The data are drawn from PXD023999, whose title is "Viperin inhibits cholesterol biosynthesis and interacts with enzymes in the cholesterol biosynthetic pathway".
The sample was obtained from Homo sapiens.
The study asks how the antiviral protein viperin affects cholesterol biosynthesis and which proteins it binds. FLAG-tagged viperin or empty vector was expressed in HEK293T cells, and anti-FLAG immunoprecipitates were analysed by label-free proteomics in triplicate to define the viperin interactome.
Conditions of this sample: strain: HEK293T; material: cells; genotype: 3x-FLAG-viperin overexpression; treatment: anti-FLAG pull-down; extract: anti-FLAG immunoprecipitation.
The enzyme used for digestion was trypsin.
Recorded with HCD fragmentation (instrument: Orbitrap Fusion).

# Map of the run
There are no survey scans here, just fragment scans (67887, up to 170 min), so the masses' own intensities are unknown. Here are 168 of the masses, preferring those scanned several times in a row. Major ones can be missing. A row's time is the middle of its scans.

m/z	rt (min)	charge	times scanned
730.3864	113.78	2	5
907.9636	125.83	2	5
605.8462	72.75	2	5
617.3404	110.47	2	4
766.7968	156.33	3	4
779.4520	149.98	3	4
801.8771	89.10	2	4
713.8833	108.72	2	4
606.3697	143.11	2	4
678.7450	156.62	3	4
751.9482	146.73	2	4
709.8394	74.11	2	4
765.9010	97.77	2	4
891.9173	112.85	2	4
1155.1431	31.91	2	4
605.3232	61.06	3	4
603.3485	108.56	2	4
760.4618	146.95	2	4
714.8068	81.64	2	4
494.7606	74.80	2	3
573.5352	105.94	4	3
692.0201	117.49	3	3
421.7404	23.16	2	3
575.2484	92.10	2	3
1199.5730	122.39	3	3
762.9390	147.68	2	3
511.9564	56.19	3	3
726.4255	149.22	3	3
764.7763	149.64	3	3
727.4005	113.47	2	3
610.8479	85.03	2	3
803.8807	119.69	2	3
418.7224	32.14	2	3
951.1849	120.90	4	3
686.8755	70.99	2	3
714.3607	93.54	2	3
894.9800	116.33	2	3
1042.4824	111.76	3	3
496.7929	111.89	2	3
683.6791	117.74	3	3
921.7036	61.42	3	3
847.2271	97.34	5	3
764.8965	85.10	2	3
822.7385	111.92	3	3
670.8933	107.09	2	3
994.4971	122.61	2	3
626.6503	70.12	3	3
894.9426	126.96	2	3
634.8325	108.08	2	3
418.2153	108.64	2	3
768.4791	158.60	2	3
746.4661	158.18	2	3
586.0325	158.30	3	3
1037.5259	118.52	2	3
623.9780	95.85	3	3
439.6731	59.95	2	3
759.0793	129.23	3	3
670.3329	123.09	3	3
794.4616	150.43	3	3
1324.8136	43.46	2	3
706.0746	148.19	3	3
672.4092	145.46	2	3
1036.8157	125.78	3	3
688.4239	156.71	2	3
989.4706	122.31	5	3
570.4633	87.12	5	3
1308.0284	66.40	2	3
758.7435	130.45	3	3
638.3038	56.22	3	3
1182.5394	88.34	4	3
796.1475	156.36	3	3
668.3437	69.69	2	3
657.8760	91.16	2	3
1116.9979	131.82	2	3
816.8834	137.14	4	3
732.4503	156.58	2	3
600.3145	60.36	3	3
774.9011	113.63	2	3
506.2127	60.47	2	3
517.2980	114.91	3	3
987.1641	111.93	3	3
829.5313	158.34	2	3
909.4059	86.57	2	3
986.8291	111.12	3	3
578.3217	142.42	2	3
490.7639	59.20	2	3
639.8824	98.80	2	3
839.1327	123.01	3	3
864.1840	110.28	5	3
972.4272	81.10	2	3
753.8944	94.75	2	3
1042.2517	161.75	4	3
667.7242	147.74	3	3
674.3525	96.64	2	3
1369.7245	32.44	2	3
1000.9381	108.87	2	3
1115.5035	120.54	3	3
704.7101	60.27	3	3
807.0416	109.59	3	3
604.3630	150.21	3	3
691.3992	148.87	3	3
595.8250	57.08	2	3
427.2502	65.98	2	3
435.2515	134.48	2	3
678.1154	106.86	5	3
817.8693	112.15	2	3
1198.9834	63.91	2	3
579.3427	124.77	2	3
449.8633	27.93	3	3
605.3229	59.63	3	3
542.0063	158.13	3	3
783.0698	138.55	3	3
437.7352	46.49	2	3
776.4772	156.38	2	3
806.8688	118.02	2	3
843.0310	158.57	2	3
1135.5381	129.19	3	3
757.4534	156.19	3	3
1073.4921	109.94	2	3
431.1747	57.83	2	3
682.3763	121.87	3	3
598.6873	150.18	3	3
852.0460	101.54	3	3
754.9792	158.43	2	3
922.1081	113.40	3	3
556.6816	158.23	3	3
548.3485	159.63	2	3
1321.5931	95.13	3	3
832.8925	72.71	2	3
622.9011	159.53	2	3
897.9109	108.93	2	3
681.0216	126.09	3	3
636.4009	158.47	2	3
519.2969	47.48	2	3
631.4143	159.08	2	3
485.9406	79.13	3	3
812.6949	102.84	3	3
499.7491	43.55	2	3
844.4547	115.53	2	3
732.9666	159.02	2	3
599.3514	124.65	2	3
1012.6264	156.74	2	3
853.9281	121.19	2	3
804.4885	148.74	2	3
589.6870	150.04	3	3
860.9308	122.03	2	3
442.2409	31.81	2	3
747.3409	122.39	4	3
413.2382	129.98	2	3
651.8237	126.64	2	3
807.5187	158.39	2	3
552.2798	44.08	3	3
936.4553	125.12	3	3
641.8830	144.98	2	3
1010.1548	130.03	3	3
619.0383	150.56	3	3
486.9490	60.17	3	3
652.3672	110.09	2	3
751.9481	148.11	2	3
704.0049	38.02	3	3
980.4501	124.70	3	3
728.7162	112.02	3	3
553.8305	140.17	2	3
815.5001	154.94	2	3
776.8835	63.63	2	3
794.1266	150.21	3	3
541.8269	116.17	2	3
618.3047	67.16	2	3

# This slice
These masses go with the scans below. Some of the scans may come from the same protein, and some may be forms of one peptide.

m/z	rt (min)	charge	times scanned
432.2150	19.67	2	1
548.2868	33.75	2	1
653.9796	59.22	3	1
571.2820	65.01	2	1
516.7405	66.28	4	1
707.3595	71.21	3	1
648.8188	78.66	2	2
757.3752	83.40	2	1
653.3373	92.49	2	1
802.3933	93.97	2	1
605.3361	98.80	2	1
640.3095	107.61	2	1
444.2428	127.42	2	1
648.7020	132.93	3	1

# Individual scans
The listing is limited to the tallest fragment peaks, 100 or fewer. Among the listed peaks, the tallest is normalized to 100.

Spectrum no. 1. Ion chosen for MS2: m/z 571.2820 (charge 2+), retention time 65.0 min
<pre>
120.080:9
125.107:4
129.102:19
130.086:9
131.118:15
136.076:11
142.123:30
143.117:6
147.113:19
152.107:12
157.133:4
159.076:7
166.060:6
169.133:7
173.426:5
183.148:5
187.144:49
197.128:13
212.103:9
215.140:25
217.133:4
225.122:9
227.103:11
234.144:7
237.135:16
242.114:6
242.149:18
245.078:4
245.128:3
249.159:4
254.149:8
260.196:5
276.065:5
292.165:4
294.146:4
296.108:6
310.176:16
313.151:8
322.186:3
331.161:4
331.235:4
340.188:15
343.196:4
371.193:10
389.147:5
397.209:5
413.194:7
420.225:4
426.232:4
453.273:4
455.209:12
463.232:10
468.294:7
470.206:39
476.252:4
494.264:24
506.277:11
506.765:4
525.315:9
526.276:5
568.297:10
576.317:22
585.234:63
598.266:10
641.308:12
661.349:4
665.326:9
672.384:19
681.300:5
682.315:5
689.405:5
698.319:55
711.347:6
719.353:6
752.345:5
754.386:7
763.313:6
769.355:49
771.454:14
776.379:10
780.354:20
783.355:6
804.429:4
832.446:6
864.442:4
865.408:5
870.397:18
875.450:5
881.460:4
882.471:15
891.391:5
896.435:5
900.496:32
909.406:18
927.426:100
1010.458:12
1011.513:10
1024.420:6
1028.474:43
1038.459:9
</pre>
Plausible peptides:
  LTGTAIDC[+57.0215]YK (0.99)
Source protein: Pre-mRNA-splicing factor 38A (PRPF38A, Q8NAV1)
Peak assignments: 147.113 = y(1); 310.176 = y(2); 470.206 = y(3); 585.234 = y(4); 698.319 = y(5); 769.355 = y(6); 870.397 = y(7); 927.426 = y(8); 1028.474 = y(9); 215.140 = b(2); 129.102 = y(1)-H2O; 130.086 = y(1)-NH3; 292.165 = y(2)-H2O; 909.406 = y(8)-H2O; 455.209 = y(8)-H2O++; 1010.458 = y(9)-H2O; 197.128 = b(2)-H2O; 254.149 = b(3)-H2O; 426.232 = b(5)-H2O; 187.144 = a(2); 159.076 = internal TG; 276.065 = internal DC[+57.0215]; 331.161 = internal TGTA; 343.196 = internal GTAI; 389.147 = internal IDC[+57.0215]; 136.076 = Y immonium

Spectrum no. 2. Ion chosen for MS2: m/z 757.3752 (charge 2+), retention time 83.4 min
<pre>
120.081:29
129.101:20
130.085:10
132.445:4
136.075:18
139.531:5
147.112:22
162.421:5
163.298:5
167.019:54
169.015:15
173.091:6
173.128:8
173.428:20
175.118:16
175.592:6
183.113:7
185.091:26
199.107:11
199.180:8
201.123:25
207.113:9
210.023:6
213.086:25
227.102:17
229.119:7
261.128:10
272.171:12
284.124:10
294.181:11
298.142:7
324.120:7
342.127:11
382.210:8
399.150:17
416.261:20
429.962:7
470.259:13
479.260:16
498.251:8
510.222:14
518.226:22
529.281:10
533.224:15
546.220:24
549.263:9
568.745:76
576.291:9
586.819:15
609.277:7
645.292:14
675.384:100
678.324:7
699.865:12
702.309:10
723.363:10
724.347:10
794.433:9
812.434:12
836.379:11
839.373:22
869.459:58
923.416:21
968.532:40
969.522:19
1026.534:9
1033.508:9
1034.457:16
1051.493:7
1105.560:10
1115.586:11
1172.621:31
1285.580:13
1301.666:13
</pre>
Plausible peptides:
  DPEGFVGHPVNAFK (0.99)
Source protein: Prolyl 4-hydroxylase subunit alpha-1 (P4HA1, P13674)
Peak assignments: 147.112 = y(1); 294.181 = y(2); 479.260 = y(4); 675.384 = y(6); 812.434 = y(7); 869.459 = y(8); 968.532 = y(9); 1115.586 = y(10); 1172.621 = y(11); 586.819 = y(11)++; 1301.666 = y(12); 699.865 = y(13)++; 213.086 = b(2); 342.127 = b(3); 399.150 = b(4); 546.220 = b(5); 645.292 = b(6); 702.309 = b(7); 839.373 = b(8); 129.101 = y(1)-H2O; 130.085 = y(1)-NH3; 324.120 = b(3)-H2O; 185.091 = a(2); 518.226 = a(5); 199.107 = internal PE-CO; 227.102 = internal PE; 284.124 = internal PEG; 382.210 = internal PVNA; 120.081 = F immonium

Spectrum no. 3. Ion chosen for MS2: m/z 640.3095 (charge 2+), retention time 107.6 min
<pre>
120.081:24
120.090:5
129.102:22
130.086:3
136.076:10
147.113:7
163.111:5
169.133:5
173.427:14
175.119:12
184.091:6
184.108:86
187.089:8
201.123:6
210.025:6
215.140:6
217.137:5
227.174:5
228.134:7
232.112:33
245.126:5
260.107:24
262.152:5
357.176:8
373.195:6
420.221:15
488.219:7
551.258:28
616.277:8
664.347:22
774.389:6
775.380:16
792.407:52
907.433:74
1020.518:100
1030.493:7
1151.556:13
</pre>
Plausible peptides:
  [+57.0215]-AMLDQLMGTSR (0.90)
Source protein: Putative RNA-binding protein Luc7-like 2 (LUC7L2, Q9Y383)
Peak assignments: 175.119 = y(1); 262.152 = y(2); 420.221 = y(4); 551.258 = y(5); 664.347 = y(6); 792.407 = y(7); 907.433 = y(8); 1020.518 = y(9); 1151.556 = y(10); 260.107 = b(2); 373.195 = b(3); 488.219 = b(4); 616.277 = b(5); 245.126 = y(2)-NH3; 774.389 = y(7)-H2O; 775.380 = y(7)-NH3; 232.112 = a(2); 357.176 = internal LDQ

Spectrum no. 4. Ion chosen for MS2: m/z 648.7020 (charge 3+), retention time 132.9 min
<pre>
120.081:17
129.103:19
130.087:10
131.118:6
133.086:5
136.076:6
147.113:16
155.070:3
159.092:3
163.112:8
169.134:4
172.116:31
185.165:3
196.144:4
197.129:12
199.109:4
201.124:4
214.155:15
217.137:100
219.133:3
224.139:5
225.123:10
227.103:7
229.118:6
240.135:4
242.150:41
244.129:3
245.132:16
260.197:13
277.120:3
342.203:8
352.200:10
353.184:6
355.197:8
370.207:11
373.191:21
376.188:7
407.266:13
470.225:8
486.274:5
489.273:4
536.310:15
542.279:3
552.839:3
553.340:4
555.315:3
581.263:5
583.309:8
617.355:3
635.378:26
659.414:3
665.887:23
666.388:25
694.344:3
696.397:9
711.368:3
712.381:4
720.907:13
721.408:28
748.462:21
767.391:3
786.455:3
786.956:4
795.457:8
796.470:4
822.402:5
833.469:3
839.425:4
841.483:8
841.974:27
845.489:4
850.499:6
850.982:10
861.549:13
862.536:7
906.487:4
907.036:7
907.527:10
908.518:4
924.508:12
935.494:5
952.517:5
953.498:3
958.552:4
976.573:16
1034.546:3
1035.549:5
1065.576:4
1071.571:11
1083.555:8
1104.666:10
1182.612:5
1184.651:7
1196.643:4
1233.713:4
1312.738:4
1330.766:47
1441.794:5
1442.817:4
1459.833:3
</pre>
Plausible peptides:
  MLQIQPEKDIIVEFIK (0.99)
Source protein: Pre-mRNA-splicing factor 38A (PRPF38A, Q8NAV1)
Peak assignments: 147.113 = y(1); 260.197 = y(2); 407.266 = y(3); 536.310 = y(4); 635.378 = y(5); 748.462 = y(6); 861.549 = y(7); 976.573 = y(8); 1104.666 = y(9); 552.839 = y(9)++; 1233.713 = y(10); 617.355 = y(10)++; 1330.766 = y(11); 665.887 = y(11)++; 786.455 = y(13)++; 907.036 = y(15)++; 245.132 = b(2); 373.191 = b(3); 486.274 = b(4); 1083.555 = b(9); 542.279 = b(9)++; 1196.643 = b(10); 129.103 = y(1)-H2O; 130.087 = y(1)-NH3; 958.552 = y(8)-H2O; 1441.794 = y(12)-NH3; 720.907 = y(12)-H2O++; 721.408 = y(12)-NH3++; 841.483 = y(14)-H2O++; 841.974 = y(14)-NH3++; 217.137 = a(2); 199.109 = internal PE-CO; 201.124 = internal DI-CO; 214.155 = internal LQ-CO; 227.103 = internal PE; 229.118 = internal DI; 242.150 = internal LQ; 244.129 = internal KD; 277.120 = internal EF; 342.203 = internal DII; 355.197 = internal PEK; 370.207 = internal QIQ; 376.188 = internal VEF; 470.225 = internal PEKD; 489.273 = internal IVEF; 583.309 = internal PEKDI; 696.397 = internal PEKDII; 120.081 = F immonium; 553.340 = y(9)++ isotope; 666.388 = y(11)++ isotope; 786.956 = y(13)++ isotope

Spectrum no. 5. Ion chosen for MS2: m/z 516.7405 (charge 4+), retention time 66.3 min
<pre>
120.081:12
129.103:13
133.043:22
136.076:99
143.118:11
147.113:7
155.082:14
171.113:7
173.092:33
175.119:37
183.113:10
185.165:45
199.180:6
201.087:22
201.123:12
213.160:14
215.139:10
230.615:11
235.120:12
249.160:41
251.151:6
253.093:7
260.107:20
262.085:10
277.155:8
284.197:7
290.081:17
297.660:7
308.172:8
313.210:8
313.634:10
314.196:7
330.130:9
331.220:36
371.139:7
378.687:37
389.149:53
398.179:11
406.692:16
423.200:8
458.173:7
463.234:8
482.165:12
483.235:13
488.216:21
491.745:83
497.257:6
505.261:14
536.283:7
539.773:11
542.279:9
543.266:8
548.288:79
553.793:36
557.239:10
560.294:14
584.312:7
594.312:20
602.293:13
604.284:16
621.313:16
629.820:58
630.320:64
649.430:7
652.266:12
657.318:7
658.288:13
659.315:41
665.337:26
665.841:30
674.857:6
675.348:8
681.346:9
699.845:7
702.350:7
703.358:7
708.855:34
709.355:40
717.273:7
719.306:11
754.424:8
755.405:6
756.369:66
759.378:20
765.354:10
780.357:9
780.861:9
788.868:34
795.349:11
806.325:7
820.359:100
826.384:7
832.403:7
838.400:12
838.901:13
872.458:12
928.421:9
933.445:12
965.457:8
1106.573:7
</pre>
Plausible peptides:
  VC[+57.0215]EVC[+57.0215]SAYLGLHDNDRR (0.99)
Source protein: Putative RNA-binding protein Luc7-like 2 (LUC7L2, Q9Y383) (or a close relative)
Peak assignments: 175.119 = y(1); 331.220 = y(2); 560.294 = y(4); 406.692 = y(6)++; 463.234 = y(7)++; 491.745 = y(8)++; 548.288 = y(9)++; 629.820 = y(10)++; 665.337 = y(11)++; 708.855 = y(12)++; 788.868 = y(13)++; 838.400 = y(14)++; 260.107 = b(2); 389.149 = b(3); 488.216 = b(4); 806.325 = b(7); 313.210 = y(2)-H2O; 314.196 = y(2)-NH3; 542.279 = y(4)-H2O; 543.266 = y(4)-NH3; 658.288 = y(5)-NH3; 795.349 = y(6)-NH3; 398.179 = y(6)-NH3++; 965.457 = y(8)-NH3; 483.235 = y(8)-NH3++; 539.773 = y(9)-NH3++; 699.845 = y(12)-H2O++; 780.357 = y(13)-NH3++; 371.139 = b(3)-H2O; 717.273 = b(6)-H2O; 143.118 = internal LG-CO; 171.113 = internal LG; 249.160 = internal YL-CO; 251.151 = internal LH; 253.093 = internal HD; 262.085 = internal C[+57.0215]E-CO; 277.155 = internal YL; 284.197 = internal LGL; 290.081 = internal C[+57.0215]E; 308.172 = internal GLH; 423.200 = internal GLHD; 482.165 = internal HDND; 133.043 = C(cam) immonium; 136.076 = Y immonium; 630.320 = y(10)++ isotope; 665.841 = y(11)++ isotope; 709.355 = y(12)++ isotope; 780.861 = y(13)-NH3++ isotope; 838.901 = y(14)++ isotope

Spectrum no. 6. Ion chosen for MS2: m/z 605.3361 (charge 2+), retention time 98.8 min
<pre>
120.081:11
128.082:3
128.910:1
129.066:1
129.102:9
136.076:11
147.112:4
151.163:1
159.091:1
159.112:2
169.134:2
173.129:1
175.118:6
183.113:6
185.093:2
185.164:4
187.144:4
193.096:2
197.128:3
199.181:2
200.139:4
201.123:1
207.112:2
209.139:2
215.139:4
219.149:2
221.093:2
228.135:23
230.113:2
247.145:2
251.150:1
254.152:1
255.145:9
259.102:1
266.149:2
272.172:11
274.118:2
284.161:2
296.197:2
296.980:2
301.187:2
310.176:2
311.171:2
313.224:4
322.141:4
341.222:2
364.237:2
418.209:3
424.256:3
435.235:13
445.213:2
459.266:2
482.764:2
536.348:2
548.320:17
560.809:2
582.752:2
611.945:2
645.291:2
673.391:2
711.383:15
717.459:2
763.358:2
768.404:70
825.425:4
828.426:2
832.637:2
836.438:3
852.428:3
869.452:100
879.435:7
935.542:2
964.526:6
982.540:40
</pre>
Plausible peptides:
  AGVLTGYIYPR (0.99)
Source protein: Torsin-1A (TOR1A, O14656)
Peak assignments: 175.118 = y(1); 272.172 = y(2); 435.235 = y(3); 548.320 = y(4); 711.383 = y(5); 768.404 = y(6); 869.452 = y(7); 982.540 = y(8); 129.066 = b(2); 228.135 = b(3); 341.222 = b(4); 255.145 = y(2)-NH3; 418.209 = y(3)-NH3; 852.428 = y(7)-NH3; 964.526 = y(8)-H2O; 482.764 = y(8)-H2O++; 560.809 = y(10)-H2O++; 424.256 = b(5)-H2O; 200.139 = a(3); 313.224 = a(4); 187.144 = internal LT-CO; 193.096 = internal GY-CO; 197.128 = internal LT-H2O; 215.139 = internal LT; 221.093 = internal GY; 322.141 = internal TGY; 136.076 = Y immonium

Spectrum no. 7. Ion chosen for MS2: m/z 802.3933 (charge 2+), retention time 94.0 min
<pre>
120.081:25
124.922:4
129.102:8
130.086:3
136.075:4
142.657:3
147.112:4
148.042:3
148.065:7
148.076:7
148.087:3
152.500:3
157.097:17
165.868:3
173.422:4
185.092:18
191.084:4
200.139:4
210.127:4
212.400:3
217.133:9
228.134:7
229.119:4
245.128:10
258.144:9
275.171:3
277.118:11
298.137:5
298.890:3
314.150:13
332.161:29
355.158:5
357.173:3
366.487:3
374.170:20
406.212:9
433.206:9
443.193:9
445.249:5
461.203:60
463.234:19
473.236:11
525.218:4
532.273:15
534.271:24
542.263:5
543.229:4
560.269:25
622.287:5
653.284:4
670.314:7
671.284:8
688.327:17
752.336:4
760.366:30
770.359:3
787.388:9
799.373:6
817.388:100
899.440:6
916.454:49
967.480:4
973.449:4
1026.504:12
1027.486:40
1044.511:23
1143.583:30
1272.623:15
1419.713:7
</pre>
Plausible peptides:
  SPFEVQVGPEAGMQK (0.99)
Source protein: Filamin-B (FLNB, O75369)
Peak assignments: 147.112 = y(1); 275.171 = y(2); 406.212 = y(3); 463.234 = y(4); 534.271 = y(5); 760.366 = y(7); 817.388 = y(8); 916.454 = y(9); 1044.511 = y(10); 1143.583 = y(11); 1272.623 = y(12); 185.092 = b(2); 332.161 = b(3); 461.203 = b(4); 560.269 = b(5); 688.327 = b(6); 129.102 = y(1)-H2O; 130.086 = y(1)-NH3; 258.144 = y(2)-NH3; 799.373 = y(8)-H2O; 1026.504 = y(10)-H2O; 1027.486 = y(10)-NH3; 314.150 = b(3)-H2O; 443.193 = b(4)-H2O; 542.263 = b(5)-H2O; 670.314 = b(6)-H2O; 157.097 = a(2); 433.206 = a(4); 532.273 = a(5); 200.139 = internal VQ-CO; 217.133 = internal PF-CO; 228.134 = internal VQ; 229.119 = internal EV; 245.128 = internal PF; 277.118 = internal FE; 298.137 = internal PEA; 355.158 = internal GPEA; 374.170 = internal PFE; 473.236 = internal PFEV; 120.081 = F immonium

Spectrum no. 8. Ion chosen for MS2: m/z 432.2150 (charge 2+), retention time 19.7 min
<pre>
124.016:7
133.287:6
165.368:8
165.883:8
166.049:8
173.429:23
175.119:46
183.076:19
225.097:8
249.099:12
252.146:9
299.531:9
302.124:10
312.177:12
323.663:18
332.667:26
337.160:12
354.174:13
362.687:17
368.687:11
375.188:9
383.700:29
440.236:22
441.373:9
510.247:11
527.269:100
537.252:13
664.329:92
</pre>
Plausible peptides:
  AQHSQHR (0.99)
Source protein: Glutamate dehydrogenase 1, mitochondrial (GLUD1, P00367) (or a close relative)
Peak assignments: 175.119 = y(1); 312.177 = y(2); 440.236 = y(3); 527.269 = y(4); 664.329 = y(5); 332.667 = y(5)++; 337.160 = b(3); 323.663 = y(5)-H2O++; 183.076 = b(2)-NH3; 225.097 = internal HS

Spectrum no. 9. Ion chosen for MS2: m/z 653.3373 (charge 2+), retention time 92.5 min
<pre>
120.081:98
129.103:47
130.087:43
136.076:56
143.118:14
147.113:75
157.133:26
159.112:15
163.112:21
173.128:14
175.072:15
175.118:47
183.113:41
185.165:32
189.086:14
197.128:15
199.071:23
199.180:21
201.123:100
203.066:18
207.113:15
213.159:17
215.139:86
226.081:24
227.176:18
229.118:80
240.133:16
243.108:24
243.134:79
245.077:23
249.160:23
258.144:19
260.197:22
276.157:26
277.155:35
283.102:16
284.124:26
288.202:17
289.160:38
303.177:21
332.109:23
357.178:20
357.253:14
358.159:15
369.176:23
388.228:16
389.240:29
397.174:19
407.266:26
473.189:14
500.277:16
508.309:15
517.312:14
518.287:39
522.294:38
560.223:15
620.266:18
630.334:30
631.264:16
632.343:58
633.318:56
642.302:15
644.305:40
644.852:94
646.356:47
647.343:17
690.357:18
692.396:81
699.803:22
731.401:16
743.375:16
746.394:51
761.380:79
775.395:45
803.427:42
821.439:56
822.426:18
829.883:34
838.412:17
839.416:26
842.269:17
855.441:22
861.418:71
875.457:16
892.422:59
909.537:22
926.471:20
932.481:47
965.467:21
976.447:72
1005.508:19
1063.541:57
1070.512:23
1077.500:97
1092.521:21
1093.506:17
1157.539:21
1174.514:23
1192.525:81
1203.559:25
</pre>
Plausible peptides:
  LENQEGIDFIK (0.99)
Source protein: Spindle and kinetochore-associated protein 3 (SKA3, Q8IX90)
Peak assignments: 147.113 = y(1); 260.197 = y(2); 407.266 = y(3); 522.294 = y(4); 692.396 = y(6); 821.439 = y(7); 1063.541 = y(9); 243.134 = b(2); 357.178 = b(3); 129.103 = y(1)-H2O; 130.087 = y(1)-NH3; 803.427 = y(7)-H2O; 932.481 = y(8)-NH3; 215.139 = a(2); 120.081 = F immonium
Another precursor seems to contribute: LDTDDLDEIEK (2+, m/z 653.31): 229.118 = b(2); 276.157 = y(2); 389.240 = y(3); 560.223 = b(5); 746.394 = y(6); 861.418 = y(7); 976.447 = y(8); 1077.500 = y(9); 1192.525 = y(10)

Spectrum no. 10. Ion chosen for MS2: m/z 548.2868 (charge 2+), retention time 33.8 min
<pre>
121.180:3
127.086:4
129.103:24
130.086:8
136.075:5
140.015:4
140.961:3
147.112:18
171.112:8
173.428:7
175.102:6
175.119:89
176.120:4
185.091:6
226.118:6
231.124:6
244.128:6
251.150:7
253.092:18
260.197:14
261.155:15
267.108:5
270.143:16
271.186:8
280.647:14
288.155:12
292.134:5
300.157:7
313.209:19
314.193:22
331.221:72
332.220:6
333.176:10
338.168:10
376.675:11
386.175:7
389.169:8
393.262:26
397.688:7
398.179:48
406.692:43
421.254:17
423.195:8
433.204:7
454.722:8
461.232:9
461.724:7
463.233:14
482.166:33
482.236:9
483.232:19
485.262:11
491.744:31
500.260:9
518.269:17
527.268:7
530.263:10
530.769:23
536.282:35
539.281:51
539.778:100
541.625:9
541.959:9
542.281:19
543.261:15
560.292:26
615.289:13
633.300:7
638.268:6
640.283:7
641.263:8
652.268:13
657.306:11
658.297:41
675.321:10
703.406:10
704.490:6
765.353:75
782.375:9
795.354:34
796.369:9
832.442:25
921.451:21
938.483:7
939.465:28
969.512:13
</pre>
Relative to scan 5, this peptide measures about 968.37 Da lighter. Recurring here: that scan's y(1), y(2), y(4), y(6)++, y(7)++ and y(8)++.
Plausible peptides:
  LGLHDNDRR (0.99)
Source protein: Putative RNA-binding protein Luc7-like 2 (LUC7L2, Q9Y383) (or a close relative)
Peak assignments: 175.119 = y(1); 331.221 = y(2); 560.292 = y(4); 280.647 = y(4)++; 675.321 = y(5); 406.692 = y(6)++; 463.233 = y(7)++; 491.744 = y(8)++; 171.112 = b(2); 421.254 = b(4); 536.282 = b(5); 765.353 = b(7); 921.451 = b(8); 461.232 = b(8)++; 313.209 = y(2)-H2O; 314.193 = y(2)-NH3; 542.281 = y(4)-H2O; 543.261 = y(4)-NH3; 657.306 = y(5)-H2O; 658.297 = y(5)-NH3; 795.354 = y(6)-NH3; 397.688 = y(6)-H2O++; 398.179 = y(6)-NH3++; 454.722 = y(7)-NH3++; 483.232 = y(8)-NH3++; 518.269 = b(5)-H2O; 633.300 = b(6)-NH3; 393.262 = a(4); 539.281 = precursor-H2O++; 539.778 = precursor-NH3++; 251.150 = internal LH; 253.092 = internal HD; 386.175 = internal NDR; 423.195 = internal GLHD; 482.166 = internal HDND; 176.120 = y(1) isotope

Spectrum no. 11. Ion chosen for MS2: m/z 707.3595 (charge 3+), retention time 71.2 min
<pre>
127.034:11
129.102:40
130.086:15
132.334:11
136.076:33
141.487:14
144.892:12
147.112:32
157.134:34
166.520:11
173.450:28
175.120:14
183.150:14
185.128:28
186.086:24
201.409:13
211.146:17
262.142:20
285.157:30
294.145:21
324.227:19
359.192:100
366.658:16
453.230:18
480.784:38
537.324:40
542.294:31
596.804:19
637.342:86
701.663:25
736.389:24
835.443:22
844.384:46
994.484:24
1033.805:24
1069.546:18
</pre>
Plausible peptides:
  AIVHDNKDGTYAVTYIPDK (0.90)
Source protein: Filamin-B (FLNB, O75369)
Peak assignments: 147.112 = y(1); 262.142 = y(2); 359.192 = y(3); 736.389 = y(6); 835.443 = y(7); 1069.546 = y(9); 185.128 = b(2); 129.102 = y(1)-H2O; 130.086 = y(1)-NH3; 157.134 = a(2); 136.076 = Y immonium

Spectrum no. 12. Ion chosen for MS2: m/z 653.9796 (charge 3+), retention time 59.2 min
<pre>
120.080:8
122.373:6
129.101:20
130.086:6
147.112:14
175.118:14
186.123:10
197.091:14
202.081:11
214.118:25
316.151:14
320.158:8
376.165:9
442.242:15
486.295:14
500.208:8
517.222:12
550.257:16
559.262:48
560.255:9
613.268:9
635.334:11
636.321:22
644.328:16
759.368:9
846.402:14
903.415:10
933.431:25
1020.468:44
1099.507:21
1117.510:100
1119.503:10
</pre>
Plausible peptides:
  VNSNSLDLPSSSDTTHASK (0.99)
Source protein: Neuron navigator 1 (NAV1, Q8NEY1)
Peak assignments: 147.112 = y(1); 442.242 = y(4); 644.328 = y(6); 759.368 = y(7); 846.402 = y(8); 933.431 = y(9); 1020.468 = y(10); 1117.510 = y(11); 559.262 = y(11)++; 214.118 = b(2); 129.101 = y(1)-H2O; 130.086 = y(1)-NH3; 1099.507 = y(11)-H2O; 550.257 = y(11)-H2O++; 197.091 = b(2)-NH3; 186.123 = a(2); 202.081 = internal NS; 316.151 = internal SLD

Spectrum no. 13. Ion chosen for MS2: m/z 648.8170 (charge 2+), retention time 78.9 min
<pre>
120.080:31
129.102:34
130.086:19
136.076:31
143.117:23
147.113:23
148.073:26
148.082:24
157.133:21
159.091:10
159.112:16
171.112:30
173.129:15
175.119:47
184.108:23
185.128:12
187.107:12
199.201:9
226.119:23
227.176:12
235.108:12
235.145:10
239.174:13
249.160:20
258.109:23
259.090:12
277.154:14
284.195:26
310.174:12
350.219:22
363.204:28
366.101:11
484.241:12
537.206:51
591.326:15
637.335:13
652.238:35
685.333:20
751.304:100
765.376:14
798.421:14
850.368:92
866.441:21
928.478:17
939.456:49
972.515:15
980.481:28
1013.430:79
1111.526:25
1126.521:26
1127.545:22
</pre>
Plausible peptides:
  AVIYVVDSC[+57.0215]DR (0.99)
Source protein: ADP-ribosylation factor-like protein 1 (ARL1, P40616)
Peak assignments: 175.119 = y(1); 537.206 = y(4); 652.238 = y(5); 751.304 = y(6); 850.368 = y(7); 1013.430 = y(8); 1126.521 = y(9); 171.112 = b(2); 284.195 = b(3); 143.117 = a(2); 249.160 = internal IY-CO; 277.154 = internal IY; 136.076 = Y immonium

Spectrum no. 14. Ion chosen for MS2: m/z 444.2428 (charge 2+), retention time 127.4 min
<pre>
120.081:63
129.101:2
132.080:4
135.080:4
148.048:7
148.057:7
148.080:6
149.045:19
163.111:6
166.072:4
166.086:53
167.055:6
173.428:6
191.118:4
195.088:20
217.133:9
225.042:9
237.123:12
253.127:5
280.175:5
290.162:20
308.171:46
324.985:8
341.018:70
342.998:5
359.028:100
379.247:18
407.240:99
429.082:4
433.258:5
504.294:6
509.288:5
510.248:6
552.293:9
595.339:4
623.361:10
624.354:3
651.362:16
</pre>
Plausible peptides:
  HGLVPFAF (0.99)
Source protein: Serine/arginine-rich splicing factor 9 (SRSF9, Q13242)
Peak assignments: 166.086 = y(1); 237.123 = y(2); 195.088 = b(2); 308.171 = b(3); 407.240 = b(4); 504.294 = b(5); 651.362 = b(6); 290.162 = b(3)-H2O; 280.175 = a(3); 379.247 = a(4); 120.081 = F immonium

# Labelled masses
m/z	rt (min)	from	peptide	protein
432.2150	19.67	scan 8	AQHSQHR	GLUD1 (or a close relative)
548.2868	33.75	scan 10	LGLHDNDRR	LUC7L2 (or a close relative)
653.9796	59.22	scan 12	VNSNSLDLPSSSDTTHASK	NAV1
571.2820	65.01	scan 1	LTGTAIDC[+57.0215]YK	PRPF38A
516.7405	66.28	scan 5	VC[+57.0215]EVC[+57.0215]SAYLGLHDNDRR	LUC7L2 (or a close relative)
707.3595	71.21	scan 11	AIVHDNKDGTYAVTYIPDK	FLNB
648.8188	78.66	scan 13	AVIYVVDSC[+57.0215]DR	ARL1
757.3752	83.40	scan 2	DPEGFVGHPVNAFK	P4HA1
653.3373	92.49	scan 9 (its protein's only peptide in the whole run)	LENQEGIDFIK	SKA3 (rests on one peptide)
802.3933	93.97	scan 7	SPFEVQVGPEAGMQK	FLNB
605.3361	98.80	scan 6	AGVLTGYIYPR	TOR1A
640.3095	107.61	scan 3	[+57.0215]-AMLDQLMGTSR	LUC7L2
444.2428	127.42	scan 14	HGLVPFAF	SRSF9
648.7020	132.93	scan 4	MLQIQPEKDIIVEFIK	PRPF38A

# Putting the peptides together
- Scans 1 and 4: 2 peptides of Pre-mRNA-splicing factor 38A (PRPF38A, Q8NAV1). These scans cover residues 77-92 and 109-118 of its 312 residues.
- Scans 3, 5 and 10: 3 peptides of Putative RNA-binding protein Luc7-like 2 (LUC7L2, Q9Y383). These scans cover residues 9-19 and 189-205 of its 392 residues. 2 of the peptides could also come from a close relative.
- Scans 7 and 11: 2 peptides of Filamin-B (FLNB, O75369). These scans cover residues 537-551 and 1566-1584 of its 2602 residues.